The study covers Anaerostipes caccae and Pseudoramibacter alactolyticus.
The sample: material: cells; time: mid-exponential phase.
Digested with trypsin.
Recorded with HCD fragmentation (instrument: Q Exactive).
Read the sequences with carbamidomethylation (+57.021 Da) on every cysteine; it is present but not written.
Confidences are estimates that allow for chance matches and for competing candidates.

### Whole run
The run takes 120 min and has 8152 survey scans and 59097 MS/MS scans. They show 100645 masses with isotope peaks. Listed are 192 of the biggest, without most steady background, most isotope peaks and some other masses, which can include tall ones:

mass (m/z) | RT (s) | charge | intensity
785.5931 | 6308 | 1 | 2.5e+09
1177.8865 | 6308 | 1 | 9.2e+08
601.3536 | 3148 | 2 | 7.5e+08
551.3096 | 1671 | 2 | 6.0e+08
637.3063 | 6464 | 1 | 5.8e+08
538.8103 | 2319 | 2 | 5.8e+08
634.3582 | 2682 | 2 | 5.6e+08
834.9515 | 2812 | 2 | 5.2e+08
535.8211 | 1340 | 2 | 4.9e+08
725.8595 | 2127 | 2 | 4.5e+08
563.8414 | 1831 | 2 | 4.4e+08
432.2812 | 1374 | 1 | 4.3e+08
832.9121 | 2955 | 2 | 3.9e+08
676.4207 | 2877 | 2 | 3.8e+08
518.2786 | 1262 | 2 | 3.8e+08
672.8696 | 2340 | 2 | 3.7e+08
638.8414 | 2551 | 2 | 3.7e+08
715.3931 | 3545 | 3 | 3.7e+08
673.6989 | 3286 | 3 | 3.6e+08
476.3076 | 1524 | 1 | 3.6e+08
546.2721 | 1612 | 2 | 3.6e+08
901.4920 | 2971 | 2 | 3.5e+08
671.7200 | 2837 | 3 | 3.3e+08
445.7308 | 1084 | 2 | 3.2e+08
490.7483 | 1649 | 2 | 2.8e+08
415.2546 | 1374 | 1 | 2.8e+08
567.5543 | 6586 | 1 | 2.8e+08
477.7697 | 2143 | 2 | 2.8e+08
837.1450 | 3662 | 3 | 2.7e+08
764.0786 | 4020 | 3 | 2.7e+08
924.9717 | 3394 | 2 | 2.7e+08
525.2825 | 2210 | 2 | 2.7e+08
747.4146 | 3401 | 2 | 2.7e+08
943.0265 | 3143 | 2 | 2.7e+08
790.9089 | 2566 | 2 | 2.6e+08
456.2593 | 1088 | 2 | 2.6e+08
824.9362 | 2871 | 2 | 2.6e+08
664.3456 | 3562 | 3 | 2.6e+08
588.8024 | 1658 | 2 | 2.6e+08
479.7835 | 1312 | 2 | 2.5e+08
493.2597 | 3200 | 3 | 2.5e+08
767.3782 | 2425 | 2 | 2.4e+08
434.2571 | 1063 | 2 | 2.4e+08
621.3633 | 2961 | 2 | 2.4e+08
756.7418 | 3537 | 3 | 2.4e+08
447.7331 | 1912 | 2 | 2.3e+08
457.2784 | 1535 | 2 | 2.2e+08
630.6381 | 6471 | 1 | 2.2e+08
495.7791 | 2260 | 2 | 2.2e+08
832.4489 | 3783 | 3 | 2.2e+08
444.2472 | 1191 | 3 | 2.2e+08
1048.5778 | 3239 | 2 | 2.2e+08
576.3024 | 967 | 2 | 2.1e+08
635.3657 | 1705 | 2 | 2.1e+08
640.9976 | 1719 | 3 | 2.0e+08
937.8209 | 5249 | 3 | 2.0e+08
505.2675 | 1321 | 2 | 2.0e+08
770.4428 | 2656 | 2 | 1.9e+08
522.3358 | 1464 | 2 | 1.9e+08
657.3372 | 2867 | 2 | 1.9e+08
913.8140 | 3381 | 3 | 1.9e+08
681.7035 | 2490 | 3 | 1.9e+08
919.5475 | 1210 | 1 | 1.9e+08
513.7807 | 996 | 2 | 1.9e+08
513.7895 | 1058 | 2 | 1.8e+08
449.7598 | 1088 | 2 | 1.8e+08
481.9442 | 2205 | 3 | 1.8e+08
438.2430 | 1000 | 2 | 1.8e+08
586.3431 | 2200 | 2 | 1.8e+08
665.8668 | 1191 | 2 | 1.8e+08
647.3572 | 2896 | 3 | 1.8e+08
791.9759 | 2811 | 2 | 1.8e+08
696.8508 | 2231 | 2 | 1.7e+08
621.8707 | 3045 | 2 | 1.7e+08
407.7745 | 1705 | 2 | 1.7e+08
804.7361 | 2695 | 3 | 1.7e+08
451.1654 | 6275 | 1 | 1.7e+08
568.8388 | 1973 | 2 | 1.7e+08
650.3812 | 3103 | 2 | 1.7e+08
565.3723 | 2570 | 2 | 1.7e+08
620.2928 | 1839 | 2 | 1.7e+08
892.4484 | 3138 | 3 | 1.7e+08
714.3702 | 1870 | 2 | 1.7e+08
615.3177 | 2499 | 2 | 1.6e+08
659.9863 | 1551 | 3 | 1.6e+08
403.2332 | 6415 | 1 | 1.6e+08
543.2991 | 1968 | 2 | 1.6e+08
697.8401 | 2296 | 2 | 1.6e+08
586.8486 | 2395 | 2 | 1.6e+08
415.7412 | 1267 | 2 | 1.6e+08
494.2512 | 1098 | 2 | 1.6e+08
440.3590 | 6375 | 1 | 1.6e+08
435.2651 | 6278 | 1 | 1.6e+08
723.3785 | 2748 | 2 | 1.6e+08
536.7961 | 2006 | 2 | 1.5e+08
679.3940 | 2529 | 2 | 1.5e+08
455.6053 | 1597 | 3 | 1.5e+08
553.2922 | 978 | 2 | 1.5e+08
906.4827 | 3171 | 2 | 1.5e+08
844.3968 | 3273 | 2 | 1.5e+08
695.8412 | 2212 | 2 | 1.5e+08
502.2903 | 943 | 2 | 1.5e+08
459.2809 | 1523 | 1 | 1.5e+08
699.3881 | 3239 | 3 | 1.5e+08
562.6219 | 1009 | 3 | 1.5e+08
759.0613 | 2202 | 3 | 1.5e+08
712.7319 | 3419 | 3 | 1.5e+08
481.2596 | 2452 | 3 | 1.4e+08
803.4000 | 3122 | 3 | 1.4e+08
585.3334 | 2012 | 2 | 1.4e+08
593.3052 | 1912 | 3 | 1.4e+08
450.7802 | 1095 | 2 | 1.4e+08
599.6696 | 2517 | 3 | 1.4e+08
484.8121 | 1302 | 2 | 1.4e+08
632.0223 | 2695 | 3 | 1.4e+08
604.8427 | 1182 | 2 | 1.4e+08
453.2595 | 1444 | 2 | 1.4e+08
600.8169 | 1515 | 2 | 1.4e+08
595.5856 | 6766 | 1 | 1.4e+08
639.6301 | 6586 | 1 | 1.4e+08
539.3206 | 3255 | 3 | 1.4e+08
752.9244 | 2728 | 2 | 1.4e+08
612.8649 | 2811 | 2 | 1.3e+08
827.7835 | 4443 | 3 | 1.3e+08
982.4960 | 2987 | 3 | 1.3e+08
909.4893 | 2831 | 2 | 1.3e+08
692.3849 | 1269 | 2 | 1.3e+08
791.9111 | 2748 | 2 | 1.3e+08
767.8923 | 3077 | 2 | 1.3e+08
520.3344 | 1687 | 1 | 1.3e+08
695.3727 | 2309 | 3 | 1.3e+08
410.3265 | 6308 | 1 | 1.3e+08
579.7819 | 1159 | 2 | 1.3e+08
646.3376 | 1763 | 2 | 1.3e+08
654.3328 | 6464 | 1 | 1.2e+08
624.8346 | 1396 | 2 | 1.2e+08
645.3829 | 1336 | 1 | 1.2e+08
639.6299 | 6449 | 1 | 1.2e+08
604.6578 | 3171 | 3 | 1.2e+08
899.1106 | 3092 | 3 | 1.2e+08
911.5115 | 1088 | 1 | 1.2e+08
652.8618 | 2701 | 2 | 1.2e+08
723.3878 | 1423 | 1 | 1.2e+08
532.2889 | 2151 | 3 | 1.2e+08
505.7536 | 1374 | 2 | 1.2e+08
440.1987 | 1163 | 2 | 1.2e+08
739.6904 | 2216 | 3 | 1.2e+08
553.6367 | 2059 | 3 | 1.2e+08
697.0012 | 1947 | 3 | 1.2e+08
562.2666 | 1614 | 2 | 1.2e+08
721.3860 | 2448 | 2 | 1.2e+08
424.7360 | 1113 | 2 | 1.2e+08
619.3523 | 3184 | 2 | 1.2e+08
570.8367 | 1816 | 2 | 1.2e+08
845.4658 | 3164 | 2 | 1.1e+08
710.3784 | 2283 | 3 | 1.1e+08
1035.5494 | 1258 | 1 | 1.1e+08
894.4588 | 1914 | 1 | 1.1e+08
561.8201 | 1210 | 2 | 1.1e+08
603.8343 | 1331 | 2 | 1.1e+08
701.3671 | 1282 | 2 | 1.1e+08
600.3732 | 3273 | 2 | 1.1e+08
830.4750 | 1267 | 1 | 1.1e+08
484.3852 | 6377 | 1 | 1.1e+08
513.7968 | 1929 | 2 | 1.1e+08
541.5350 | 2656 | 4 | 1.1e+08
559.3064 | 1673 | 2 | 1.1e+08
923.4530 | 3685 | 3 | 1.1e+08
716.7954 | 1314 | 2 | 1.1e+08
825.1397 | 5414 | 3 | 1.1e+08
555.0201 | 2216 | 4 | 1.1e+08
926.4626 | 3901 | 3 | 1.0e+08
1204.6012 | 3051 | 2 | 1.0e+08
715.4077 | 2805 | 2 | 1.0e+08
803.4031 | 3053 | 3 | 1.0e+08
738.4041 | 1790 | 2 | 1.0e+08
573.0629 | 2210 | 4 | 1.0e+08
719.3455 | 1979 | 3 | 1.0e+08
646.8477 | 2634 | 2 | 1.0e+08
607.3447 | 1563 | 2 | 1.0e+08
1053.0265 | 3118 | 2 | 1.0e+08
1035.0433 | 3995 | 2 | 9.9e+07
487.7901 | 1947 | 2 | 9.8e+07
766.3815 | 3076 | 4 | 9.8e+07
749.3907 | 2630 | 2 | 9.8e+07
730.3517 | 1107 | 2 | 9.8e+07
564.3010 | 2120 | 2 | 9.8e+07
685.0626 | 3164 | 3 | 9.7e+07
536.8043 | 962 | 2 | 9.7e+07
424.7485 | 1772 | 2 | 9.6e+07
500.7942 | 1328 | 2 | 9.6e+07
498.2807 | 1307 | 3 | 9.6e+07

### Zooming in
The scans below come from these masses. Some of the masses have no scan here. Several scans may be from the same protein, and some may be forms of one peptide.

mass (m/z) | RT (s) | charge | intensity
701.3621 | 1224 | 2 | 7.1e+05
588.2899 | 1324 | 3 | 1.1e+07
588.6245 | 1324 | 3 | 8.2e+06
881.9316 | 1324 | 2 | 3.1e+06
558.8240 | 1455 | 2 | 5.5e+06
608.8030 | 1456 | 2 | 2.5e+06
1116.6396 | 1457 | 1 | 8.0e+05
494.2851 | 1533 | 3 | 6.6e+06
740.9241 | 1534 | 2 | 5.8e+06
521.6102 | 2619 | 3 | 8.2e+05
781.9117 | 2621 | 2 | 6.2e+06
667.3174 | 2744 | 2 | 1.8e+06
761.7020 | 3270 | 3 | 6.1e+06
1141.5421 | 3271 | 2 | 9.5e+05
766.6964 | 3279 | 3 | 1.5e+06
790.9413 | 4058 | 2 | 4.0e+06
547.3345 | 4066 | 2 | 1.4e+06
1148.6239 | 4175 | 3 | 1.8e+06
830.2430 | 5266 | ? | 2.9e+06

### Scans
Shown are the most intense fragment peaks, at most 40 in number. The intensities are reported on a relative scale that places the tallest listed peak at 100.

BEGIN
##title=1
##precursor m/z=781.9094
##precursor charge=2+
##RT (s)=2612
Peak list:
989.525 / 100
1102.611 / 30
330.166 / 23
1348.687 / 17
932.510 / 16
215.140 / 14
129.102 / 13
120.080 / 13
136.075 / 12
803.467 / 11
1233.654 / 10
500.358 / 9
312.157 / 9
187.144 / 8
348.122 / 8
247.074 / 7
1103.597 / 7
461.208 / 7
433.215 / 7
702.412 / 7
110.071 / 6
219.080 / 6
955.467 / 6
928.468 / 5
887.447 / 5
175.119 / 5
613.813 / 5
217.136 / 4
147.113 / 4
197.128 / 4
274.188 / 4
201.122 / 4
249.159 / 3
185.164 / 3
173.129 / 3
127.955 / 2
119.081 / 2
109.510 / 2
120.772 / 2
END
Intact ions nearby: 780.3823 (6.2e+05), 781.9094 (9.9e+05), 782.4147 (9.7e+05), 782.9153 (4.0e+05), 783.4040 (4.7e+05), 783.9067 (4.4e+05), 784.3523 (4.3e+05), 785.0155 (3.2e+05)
Suggested sequence: ITDMLGETSDIIVR
Confidence: 99%
Ions assigned:
y(1)	175.119
a(2)	187.144
b(2)-H2O	197.128
b(2)	215.140
int DM-CO	219.080
int DM	247.074
y(2)	274.188
b(3)-H2O	312.157
b(3)	330.166
int TDM	348.122
a(4)	433.215
b(4)	461.208
y(4)	500.358
y(6)	702.412
y(7)	803.467
y(8)	932.510
y(9)	989.525
y(10)	1102.611
y(11)	1233.654
y(12)	1348.687

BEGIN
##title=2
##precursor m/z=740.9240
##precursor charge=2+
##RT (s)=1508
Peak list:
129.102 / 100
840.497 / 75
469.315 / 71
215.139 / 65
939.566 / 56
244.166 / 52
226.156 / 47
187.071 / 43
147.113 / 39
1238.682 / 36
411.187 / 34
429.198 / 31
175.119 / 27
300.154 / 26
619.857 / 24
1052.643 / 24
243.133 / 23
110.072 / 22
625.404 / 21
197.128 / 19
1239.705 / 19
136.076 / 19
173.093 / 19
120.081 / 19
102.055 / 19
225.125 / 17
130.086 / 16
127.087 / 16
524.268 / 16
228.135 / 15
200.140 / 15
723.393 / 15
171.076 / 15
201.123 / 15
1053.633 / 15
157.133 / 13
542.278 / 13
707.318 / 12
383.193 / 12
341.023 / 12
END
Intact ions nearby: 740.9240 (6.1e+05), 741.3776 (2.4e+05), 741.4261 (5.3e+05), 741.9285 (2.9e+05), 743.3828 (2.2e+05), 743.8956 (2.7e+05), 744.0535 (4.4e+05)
Suggested sequence: EIGEIVSQGVPKPK
Confidence: 99%
Ions assigned:
a(1)	102.055
y(1)-H2O	129.102
y(1)-NH3	130.086
y(1)	147.113
int GE	187.071
int VP	197.128
a(2)	215.139
b(2)-H2O	225.125
y(2)-H2O	226.156
b(2)	243.133
y(2)	244.166
b(3)	300.154
b(4)-H2O	411.187
b(4)	429.198
y(4)	469.315
b(5)-H2O	524.268
b(5)	542.278
y(12)²⁺	619.857
y(6)	625.404
y(8)	840.497
y(9)	939.566
y(10)	1052.643

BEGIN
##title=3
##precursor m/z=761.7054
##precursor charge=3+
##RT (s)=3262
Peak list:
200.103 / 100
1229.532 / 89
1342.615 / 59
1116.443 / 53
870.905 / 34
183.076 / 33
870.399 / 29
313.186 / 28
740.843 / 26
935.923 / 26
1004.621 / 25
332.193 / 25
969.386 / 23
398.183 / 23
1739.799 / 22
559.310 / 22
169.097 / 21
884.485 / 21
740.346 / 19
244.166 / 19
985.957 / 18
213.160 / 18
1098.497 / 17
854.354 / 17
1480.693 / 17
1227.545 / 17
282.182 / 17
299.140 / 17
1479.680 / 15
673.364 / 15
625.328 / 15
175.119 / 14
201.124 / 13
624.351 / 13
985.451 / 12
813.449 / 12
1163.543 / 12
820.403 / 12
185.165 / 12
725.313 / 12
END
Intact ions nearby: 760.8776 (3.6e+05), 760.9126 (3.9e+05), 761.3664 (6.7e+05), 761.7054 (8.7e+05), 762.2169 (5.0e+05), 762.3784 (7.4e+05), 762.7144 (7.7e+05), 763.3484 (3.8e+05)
Suggested sequence: AQIVMPYHILFDEYEEER via the M+1 peak
Confidence: 99%
Ions assigned:
y(1)	175.119
b(2)-NH3	183.076
int IV-CO	185.165
b(2)	200.103
int IV	213.160
b(3)	313.186
int PYH	398.183
int PYHIL	624.351
y(5)	725.313
y(11)²⁺	740.346
y(11)²⁺ M+1	740.843
y(6)	854.354
y(13)²⁺	870.399
y(13)²⁺ M+1	870.905
y(14)²⁺	935.923
y(7)	969.386
y(15)²⁺	985.451
y(15)²⁺ M+1	985.957
y(8)	1116.443
y(9)	1229.532
y(10)	1342.615
y(11)	1479.680
y(11) M+1	1480.693
y(13)	1739.799

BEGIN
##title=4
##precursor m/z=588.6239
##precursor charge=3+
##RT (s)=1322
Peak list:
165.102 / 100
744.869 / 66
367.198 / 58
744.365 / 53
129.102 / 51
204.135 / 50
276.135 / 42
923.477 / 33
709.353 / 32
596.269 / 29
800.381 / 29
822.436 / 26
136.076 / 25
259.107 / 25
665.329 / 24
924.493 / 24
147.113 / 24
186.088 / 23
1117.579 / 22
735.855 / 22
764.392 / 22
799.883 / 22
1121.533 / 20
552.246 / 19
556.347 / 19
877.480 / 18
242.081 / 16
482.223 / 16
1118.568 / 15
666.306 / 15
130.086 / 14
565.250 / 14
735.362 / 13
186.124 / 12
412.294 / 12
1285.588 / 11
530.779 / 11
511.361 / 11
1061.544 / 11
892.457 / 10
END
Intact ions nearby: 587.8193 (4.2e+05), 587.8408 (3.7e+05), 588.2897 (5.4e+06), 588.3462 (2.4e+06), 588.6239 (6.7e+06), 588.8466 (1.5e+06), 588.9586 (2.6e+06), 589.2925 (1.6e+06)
Suggested sequence: FQGGANAGHTIINDYGK via the M+1 peak
Confidence: 99%
Ions assigned:
y(1)-H2O	129.102
y(1)-NH3	130.086
Imm-Y	136.076
y(1)	147.113
int QG	186.088
y(2)-H2O	186.124
y(2)	204.135
b(2)-NH3	259.107
b(2)	276.135
y(3)	367.198
y(4)	482.223
y(9)²⁺	530.779
y(5)	596.269
y(6)	709.353
y(15)-H2O²⁺	735.362
y(15)-NH3²⁺	735.855
y(15)²⁺	744.365
y(15)²⁺ M+1	744.869
y(7)	822.436
y(8)	923.477

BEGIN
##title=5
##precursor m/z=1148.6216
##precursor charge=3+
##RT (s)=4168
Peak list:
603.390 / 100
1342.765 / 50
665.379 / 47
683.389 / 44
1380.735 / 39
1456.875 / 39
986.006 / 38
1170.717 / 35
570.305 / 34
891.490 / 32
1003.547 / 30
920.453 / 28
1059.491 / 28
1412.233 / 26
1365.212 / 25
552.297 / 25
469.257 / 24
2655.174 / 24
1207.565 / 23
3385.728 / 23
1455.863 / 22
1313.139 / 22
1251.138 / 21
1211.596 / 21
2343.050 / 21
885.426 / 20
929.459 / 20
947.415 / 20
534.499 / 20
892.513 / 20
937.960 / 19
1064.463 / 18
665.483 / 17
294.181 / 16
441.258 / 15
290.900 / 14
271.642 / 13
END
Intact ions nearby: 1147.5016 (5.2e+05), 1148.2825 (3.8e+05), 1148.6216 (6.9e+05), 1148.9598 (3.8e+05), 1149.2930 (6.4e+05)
Suggested sequence: FALHTLPSGVFYDHTTSIIGN(deam)GVALNIPVLFK via the M+1 peak
Confidence: 90%
Ions assigned:
y(2)	294.181
b(4)	469.257
b(5)-H2O	552.297
b(5)	570.305
y(5)	603.390
b(6)-H2O	665.379
b(6)	683.389
b(17)²⁺	937.960
y(11)	1170.717
y(13)	1342.765
y(26)²⁺	1380.735
b(27)-NH3²⁺	1412.233
y(14)	1455.863
y(14) M+1	1456.875

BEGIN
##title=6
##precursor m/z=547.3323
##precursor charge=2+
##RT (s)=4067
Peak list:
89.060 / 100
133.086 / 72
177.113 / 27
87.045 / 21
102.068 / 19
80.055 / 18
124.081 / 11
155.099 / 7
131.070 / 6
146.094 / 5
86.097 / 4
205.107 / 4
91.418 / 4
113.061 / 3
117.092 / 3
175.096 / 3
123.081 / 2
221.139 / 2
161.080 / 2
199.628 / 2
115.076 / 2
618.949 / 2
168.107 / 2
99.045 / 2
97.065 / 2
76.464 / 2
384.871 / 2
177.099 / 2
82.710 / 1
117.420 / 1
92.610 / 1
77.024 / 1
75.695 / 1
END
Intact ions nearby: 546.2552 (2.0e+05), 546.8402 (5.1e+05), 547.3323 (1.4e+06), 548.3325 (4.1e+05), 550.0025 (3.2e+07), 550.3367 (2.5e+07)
Suggested sequence: unknown

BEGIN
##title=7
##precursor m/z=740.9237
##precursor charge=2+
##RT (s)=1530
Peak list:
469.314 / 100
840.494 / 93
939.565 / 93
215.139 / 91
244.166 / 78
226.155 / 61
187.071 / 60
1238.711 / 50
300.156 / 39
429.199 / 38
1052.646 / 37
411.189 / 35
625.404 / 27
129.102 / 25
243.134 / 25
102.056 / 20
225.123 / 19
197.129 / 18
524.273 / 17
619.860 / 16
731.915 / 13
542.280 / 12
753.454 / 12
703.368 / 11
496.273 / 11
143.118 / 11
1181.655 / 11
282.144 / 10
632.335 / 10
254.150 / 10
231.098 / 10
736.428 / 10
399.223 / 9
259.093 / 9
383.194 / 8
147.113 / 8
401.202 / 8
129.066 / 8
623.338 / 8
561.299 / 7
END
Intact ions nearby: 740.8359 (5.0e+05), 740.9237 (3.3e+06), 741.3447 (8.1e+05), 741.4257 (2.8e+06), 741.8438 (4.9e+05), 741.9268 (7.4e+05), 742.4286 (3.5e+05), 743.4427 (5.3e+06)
Same precursor as scan 2 and at about the same time. Recurring here: that scan's y(1), y(2), y(4), y(6), y(8), y(9), y(10) and y(12)²⁺.
Suggested sequence: EIGEIVSQGVPKPK
Confidence: 99%
Ions assigned:
a(1)	102.056
y(1)-H2O	129.102
y(1)	147.113
int GE	187.071
int VP	197.129
a(2)	215.139
b(2)-H2O	225.123
y(2)-H2O	226.155
b(2)	243.134
y(2)	244.166
int GVP	254.150
b(3)-H2O	282.144
b(3)	300.156
int GEIV	399.223
a(4)	401.202
b(4)-H2O	411.189
b(4)	429.199
y(4)	469.314
b(5)-H2O	524.273
b(5)	542.280
y(12)²⁺	619.860
b(6)-H2O	623.338
y(6)	625.404
parent-H2O²⁺	731.915
y(8)	840.494
y(9)	939.565
y(10)	1052.646
y(12)	1238.711

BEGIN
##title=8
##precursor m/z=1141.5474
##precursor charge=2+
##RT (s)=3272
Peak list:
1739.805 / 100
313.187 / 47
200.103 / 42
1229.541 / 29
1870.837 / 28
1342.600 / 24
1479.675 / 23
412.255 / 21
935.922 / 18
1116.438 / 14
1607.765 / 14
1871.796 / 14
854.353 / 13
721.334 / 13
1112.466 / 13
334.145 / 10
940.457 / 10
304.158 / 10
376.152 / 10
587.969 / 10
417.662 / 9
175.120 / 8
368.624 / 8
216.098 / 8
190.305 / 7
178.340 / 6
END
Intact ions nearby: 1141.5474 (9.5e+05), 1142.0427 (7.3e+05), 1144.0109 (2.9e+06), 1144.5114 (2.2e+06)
Suggested sequence: AQIVMPYHILFDEYEEER
Confidence: 99%
Ions assigned:
y(1)	175.120
b(2)	200.103
y(2)	304.158
b(3)	313.187
b(4)	412.255
y(6)	854.353
y(14)²⁺	935.922
b(8)	940.457
y(8)	1116.438
y(9)	1229.541
y(10)	1342.600
y(11)	1479.675
y(13)	1739.805
y(14)	1870.837

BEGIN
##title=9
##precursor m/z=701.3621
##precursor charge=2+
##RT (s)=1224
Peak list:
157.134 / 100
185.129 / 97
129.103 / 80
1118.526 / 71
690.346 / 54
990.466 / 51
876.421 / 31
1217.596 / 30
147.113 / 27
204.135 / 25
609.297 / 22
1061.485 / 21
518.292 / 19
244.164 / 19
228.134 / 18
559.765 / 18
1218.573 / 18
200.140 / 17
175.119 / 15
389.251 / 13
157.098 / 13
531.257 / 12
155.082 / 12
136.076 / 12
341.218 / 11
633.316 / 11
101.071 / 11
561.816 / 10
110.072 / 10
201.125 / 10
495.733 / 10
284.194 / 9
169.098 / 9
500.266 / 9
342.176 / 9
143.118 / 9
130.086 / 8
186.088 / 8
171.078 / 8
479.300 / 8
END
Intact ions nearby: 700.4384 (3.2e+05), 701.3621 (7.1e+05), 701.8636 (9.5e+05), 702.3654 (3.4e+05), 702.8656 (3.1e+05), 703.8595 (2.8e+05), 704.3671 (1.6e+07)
Suggested sequence: AIVGANWGDEGKGK
Confidence: 99%
Ions assigned:
y(1)-H2O	129.103
y(1)-NH3	130.086
y(1)	147.113
int VG	157.098
a(2)	157.134
b(2)	185.129
int AN	186.088
y(2)	204.135
int VGA	228.134
b(3)	284.194
b(4)	341.218
int VGAN	342.176
y(4)	389.251
y(9)²⁺	495.733
y(5)	518.292
y(10)²⁺	531.257
y(11)²⁺	559.765
y(12)²⁺	609.297
y(6)	633.316
y(7)	690.346
y(8)	876.421
y(9)	990.466
y(10)	1061.485
y(11)	1118.526
y(12)	1217.596

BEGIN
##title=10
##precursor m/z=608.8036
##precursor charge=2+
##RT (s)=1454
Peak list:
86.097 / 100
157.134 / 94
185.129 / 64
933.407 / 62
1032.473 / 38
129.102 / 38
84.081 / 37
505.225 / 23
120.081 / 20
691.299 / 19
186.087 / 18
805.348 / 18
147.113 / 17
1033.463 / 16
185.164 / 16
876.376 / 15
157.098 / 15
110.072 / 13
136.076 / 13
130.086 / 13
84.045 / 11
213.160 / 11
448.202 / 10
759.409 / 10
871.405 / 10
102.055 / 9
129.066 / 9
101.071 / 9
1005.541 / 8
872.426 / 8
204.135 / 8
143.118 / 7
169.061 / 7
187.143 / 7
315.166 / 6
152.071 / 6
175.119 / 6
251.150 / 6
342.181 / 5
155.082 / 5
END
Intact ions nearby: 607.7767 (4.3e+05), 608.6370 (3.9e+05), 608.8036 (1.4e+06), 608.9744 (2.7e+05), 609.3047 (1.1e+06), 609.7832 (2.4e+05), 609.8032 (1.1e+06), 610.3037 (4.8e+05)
Against scan 9, the neutral mass is about 185.12 Da lighter. The peaks in common include scan 9's b(2), y(1) and y(2). Shifted by that mass: scan 9's y(6) to 448.202 (y(4) here), y(7) to 505.225 (y(5) here), y(8) to 691.299 (y(6) here), y(9) to 805.348 (y(7) here), y(10) to 876.376 (y(8) here).
Suggested sequence: AIVGANWGDEGK
Confidence: 99%
Ions assigned:
Imm-E-H2O	84.045
Imm-K-NH3	84.081
Imm-L/I	86.097
int GA-CO	101.071
Imm-E	102.055
int GA	129.066
y(1)-H2O	129.102
y(1)-NH3	130.086
y(1)	147.113
int VG	157.098
a(2)	157.134
b(2)	185.129
int IV-CO	185.164
int AN	186.087
y(2)	204.135
int IV	213.160
y(3)-H2O	315.166
y(4)	448.202
y(5)	505.225
y(6)	691.299
y(7)	805.348
y(8)	876.376
y(9)	933.407
y(10)	1032.473

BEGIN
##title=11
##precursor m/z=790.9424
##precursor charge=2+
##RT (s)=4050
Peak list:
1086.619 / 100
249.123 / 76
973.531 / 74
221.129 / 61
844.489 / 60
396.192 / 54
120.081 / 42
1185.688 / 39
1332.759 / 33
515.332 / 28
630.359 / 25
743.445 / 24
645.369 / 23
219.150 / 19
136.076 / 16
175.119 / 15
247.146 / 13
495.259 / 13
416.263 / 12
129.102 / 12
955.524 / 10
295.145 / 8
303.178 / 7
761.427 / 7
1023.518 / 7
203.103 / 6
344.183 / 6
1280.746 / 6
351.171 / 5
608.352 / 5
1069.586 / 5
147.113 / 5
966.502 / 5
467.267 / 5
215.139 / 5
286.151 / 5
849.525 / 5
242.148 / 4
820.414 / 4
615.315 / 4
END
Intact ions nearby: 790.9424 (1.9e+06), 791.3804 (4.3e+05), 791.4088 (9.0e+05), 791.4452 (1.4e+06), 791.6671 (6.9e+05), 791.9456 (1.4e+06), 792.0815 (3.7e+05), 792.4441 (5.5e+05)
Suggested sequence: TFFVLETLDVLQR
Confidence: 99%
Ions assigned:
Imm-F	120.081
y(1)	175.119
int TL	215.139
int FV-CO	219.150
a(2)	221.129
int LQ	242.148
int FV	247.146
b(2)	249.123
y(2)-NH3	286.151
int FF	295.145
y(2)	303.178
int LET	344.183
b(3)	396.192
y(3)	416.263
a(4)	467.267
b(4)	495.259
y(4)	515.332
b(5)	608.352
y(5)	630.359
y(6)	743.445
y(7)	844.489
y(8)-H2O	955.524
y(8)	973.531
y(9)-NH3	1069.586
y(9)	1086.619
y(10)	1185.688
y(11)	1332.759

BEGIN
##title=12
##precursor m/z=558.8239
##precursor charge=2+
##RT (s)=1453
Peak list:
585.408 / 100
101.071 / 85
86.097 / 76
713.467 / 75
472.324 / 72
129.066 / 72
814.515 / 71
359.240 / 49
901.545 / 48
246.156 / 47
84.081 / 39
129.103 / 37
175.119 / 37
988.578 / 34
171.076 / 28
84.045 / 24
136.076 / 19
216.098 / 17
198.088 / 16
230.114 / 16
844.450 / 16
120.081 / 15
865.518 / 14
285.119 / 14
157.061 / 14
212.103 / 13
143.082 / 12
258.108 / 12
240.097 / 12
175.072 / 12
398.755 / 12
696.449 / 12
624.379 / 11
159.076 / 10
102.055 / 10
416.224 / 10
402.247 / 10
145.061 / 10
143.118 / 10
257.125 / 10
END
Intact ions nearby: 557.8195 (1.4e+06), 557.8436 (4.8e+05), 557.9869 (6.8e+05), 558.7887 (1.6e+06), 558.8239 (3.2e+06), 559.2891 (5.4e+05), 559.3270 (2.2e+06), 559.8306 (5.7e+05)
Suggested sequence: GASSTQLLIAR
Confidence: 99%
Ions assigned:
Imm-Q-NH3	84.045
Imm-L/I	86.097
a(2)	101.071
b(2)	129.066
int SS-H2O	157.061
int AS	159.076
int SS	175.072
y(1)	175.119
b(3)-H2O	198.088
int TQ-H2O	212.103
b(3)	216.098
int TQ	230.114
y(2)	246.156
b(4)-H2O	285.119
y(3)	359.240
y(7)-H2O²⁺	398.755
y(4)	472.324
y(5)	585.408
y(6)	713.467
y(7)	814.515
y(8)	901.545
y(9)	988.578

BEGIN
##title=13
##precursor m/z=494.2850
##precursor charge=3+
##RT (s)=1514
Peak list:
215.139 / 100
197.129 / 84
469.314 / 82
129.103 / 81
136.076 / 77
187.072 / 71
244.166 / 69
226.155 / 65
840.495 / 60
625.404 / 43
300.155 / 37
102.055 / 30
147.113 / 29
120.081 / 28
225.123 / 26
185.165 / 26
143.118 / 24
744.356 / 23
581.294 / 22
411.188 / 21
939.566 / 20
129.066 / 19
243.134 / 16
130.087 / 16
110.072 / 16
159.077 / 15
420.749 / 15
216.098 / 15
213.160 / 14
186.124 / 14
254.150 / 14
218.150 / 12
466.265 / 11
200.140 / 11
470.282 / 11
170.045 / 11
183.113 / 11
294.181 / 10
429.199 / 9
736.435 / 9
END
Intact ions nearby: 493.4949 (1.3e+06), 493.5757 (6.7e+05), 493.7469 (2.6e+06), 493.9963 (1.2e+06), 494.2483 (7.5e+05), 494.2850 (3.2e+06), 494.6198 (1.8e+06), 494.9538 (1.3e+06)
The same neutral mass as scan 2, in a different charge state and at about the same time. The peaks in common include that scan's b(3), b(4), y(1), y(2), y(4), y(6), y(8) and y(9).
Suggested sequence: EIGEIVSQGVPKPK
Confidence: 99%
Ions assigned:
a(1)	102.055
y(1)-H2O	129.103
y(1)-NH3	130.087
y(1)	147.113
int GE-CO	159.077
int IV-CO	185.165
int GE	187.072
int VP	197.129
int IV	213.160
a(2)	215.139
int SQ	216.098
b(2)-H2O	225.123
y(2)-H2O	226.155
b(2)	243.134
y(2)	244.166
int GVP	254.150
b(3)	300.155
b(4)-H2O	411.188
y(8)²⁺	420.749
b(4)	429.199
y(4)	469.314
y(9)²⁺	470.282
y(6)	625.404
y(7)-NH3	736.435
y(8)	840.495
y(9)	939.566

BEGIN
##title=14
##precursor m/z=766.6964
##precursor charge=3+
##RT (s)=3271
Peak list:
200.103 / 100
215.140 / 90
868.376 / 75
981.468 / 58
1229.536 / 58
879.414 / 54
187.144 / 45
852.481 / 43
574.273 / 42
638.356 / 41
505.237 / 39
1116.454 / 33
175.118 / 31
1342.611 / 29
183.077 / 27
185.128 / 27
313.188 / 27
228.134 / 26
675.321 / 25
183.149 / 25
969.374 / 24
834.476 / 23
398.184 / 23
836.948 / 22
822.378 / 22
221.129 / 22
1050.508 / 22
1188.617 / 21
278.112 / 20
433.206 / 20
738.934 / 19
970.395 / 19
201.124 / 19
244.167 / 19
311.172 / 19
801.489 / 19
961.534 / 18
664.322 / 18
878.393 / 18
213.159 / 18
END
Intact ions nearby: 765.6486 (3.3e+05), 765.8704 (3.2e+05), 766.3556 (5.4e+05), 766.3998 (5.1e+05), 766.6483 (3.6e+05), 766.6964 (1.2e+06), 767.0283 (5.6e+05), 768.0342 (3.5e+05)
Relative to scan 8, this peptide measures about 15.99 Da heavier. Recurring here: that scan's b(2), b(3), y(1), y(8), y(9) and y(10).
Suggested sequence: AQIVM(ox)PYHILFDEYEEER
Confidence: 90%
Ions assigned:
y(1)	175.118
b(2)-NH3	183.077
b(2)	200.103
b(3)	313.188
int PYH	398.184
y(3)	433.206
y(7)	969.374
y(8)	1116.454
y(9)	1229.536
y(10)	1342.611

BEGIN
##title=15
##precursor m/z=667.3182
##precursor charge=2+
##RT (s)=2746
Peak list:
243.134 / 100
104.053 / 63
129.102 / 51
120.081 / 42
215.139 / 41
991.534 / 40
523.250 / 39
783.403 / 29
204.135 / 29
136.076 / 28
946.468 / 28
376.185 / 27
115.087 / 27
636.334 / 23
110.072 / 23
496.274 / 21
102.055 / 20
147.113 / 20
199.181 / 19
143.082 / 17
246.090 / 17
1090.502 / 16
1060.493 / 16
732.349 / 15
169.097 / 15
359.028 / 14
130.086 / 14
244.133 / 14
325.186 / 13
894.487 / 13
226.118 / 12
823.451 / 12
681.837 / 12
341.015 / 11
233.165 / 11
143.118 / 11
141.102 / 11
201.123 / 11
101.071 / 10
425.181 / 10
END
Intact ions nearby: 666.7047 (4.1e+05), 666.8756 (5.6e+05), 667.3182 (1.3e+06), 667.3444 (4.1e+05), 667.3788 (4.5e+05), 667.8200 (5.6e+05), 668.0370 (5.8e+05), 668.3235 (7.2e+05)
Suggested sequence: AAMNYFIFGDGK
Confidence: 99%
Ions assigned:
Imm-M	104.053
a(2)	115.087
Imm-F	120.081
y(1)-H2O	129.102
y(1)-NH3	130.086
Imm-Y	136.076
b(2)	143.082
y(1)	147.113
y(2)	204.135
int MN	246.090
y(4)	376.185
int NYF	425.181
y(5)	523.250
y(6)	636.334
y(7)	783.403
y(8)	946.468

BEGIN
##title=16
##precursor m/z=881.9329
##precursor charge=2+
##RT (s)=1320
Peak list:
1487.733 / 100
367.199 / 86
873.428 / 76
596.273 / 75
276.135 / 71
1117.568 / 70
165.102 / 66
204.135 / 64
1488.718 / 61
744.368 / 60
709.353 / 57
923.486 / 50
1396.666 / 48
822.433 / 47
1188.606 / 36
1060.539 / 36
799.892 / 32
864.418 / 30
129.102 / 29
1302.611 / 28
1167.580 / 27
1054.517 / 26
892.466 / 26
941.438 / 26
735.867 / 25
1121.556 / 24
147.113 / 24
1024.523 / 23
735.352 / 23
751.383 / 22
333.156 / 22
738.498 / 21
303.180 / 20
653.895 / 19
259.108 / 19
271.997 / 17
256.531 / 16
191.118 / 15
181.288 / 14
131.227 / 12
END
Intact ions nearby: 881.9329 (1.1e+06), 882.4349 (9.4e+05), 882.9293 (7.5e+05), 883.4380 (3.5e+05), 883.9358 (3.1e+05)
Suggested sequence: FQGGANAGHTIINDYGK
Confidence: 99%
Ions assigned:
y(1)-H2O	129.102
y(1)	147.113
y(2)	204.135
b(2)-NH3	259.108
b(2)	276.135
b(3)	333.156
y(3)	367.199
y(5)	596.273
y(6)	709.353
y(15)²⁺	744.368
y(16)-NH3²⁺	799.892
y(7)	822.433
y(8)	923.486
b(11)	1054.517
y(9)	1060.539
y(10)	1117.568
y(11)	1188.606
b(14)	1396.666
y(15)	1487.733

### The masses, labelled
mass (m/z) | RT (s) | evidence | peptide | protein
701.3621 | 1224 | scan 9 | AIVGANWGDEGKGK | purA
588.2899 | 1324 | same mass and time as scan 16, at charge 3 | FQGGANAGHTIINDYGK | purA
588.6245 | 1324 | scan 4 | FQGGANAGHTIINDYGK via the M+1 peak | purA
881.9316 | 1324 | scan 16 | FQGGANAGHTIINDYGK | purA
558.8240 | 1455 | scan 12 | GASSTQLLIAR | EDD domain protein, DegV family (B0M9I8)
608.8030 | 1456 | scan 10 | AIVGANWGDEGK | purA
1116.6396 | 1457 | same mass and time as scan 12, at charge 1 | GASSTQLLIAR | EDD domain protein, DegV family (B0M9I8)
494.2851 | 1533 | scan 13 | EIGEIVSQGVPKPK | purA
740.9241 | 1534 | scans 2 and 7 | EIGEIVSQGVPKPK | purA
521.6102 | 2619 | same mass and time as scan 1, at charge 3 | ITDMLGETSDIIVR | purA
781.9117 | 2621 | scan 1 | ITDMLGETSDIIVR | purA
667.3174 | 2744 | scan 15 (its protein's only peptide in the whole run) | AAMNYFIFGDGK | Cell envelope-like function transcriptional attenuator common domain protein (B0MCX5) (rests on one peptide)
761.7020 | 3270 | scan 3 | AQIVMPYHILFDEYEEER via the M+1 peak | purA
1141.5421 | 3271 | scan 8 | AQIVMPYHILFDEYEEER | purA
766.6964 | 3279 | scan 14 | AQIVM(ox)PYHILFDEYEEER | purA
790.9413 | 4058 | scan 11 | TFFVLETLDVLQR | EDD domain protein, DegV family (B0M9I8)
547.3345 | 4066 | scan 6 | unlabelled | -
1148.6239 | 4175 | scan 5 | FALHTLPSGVFYDHTTSIIGN(deam)GVALNIPVLFK via the M+1 peak | purA
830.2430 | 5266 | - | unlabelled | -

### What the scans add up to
- Scans 1, 2, 3, 4, 5, 7, 8, 9, 10, 13, 14 and 16: 7 peptides of Adenylosuccinate synthetase (purA, B0MBL3, Anaerostipes caccae). These scans cover residues 4-94 and 101-118 of its 428 residues.
- Scans 11 and 12: 2 peptides of EDD domain protein, DegV family (ANACAC_00156, B0M9I8, Anaerostipes caccae). These scans cover residues 118-128 and 156-168 of its 278 residues.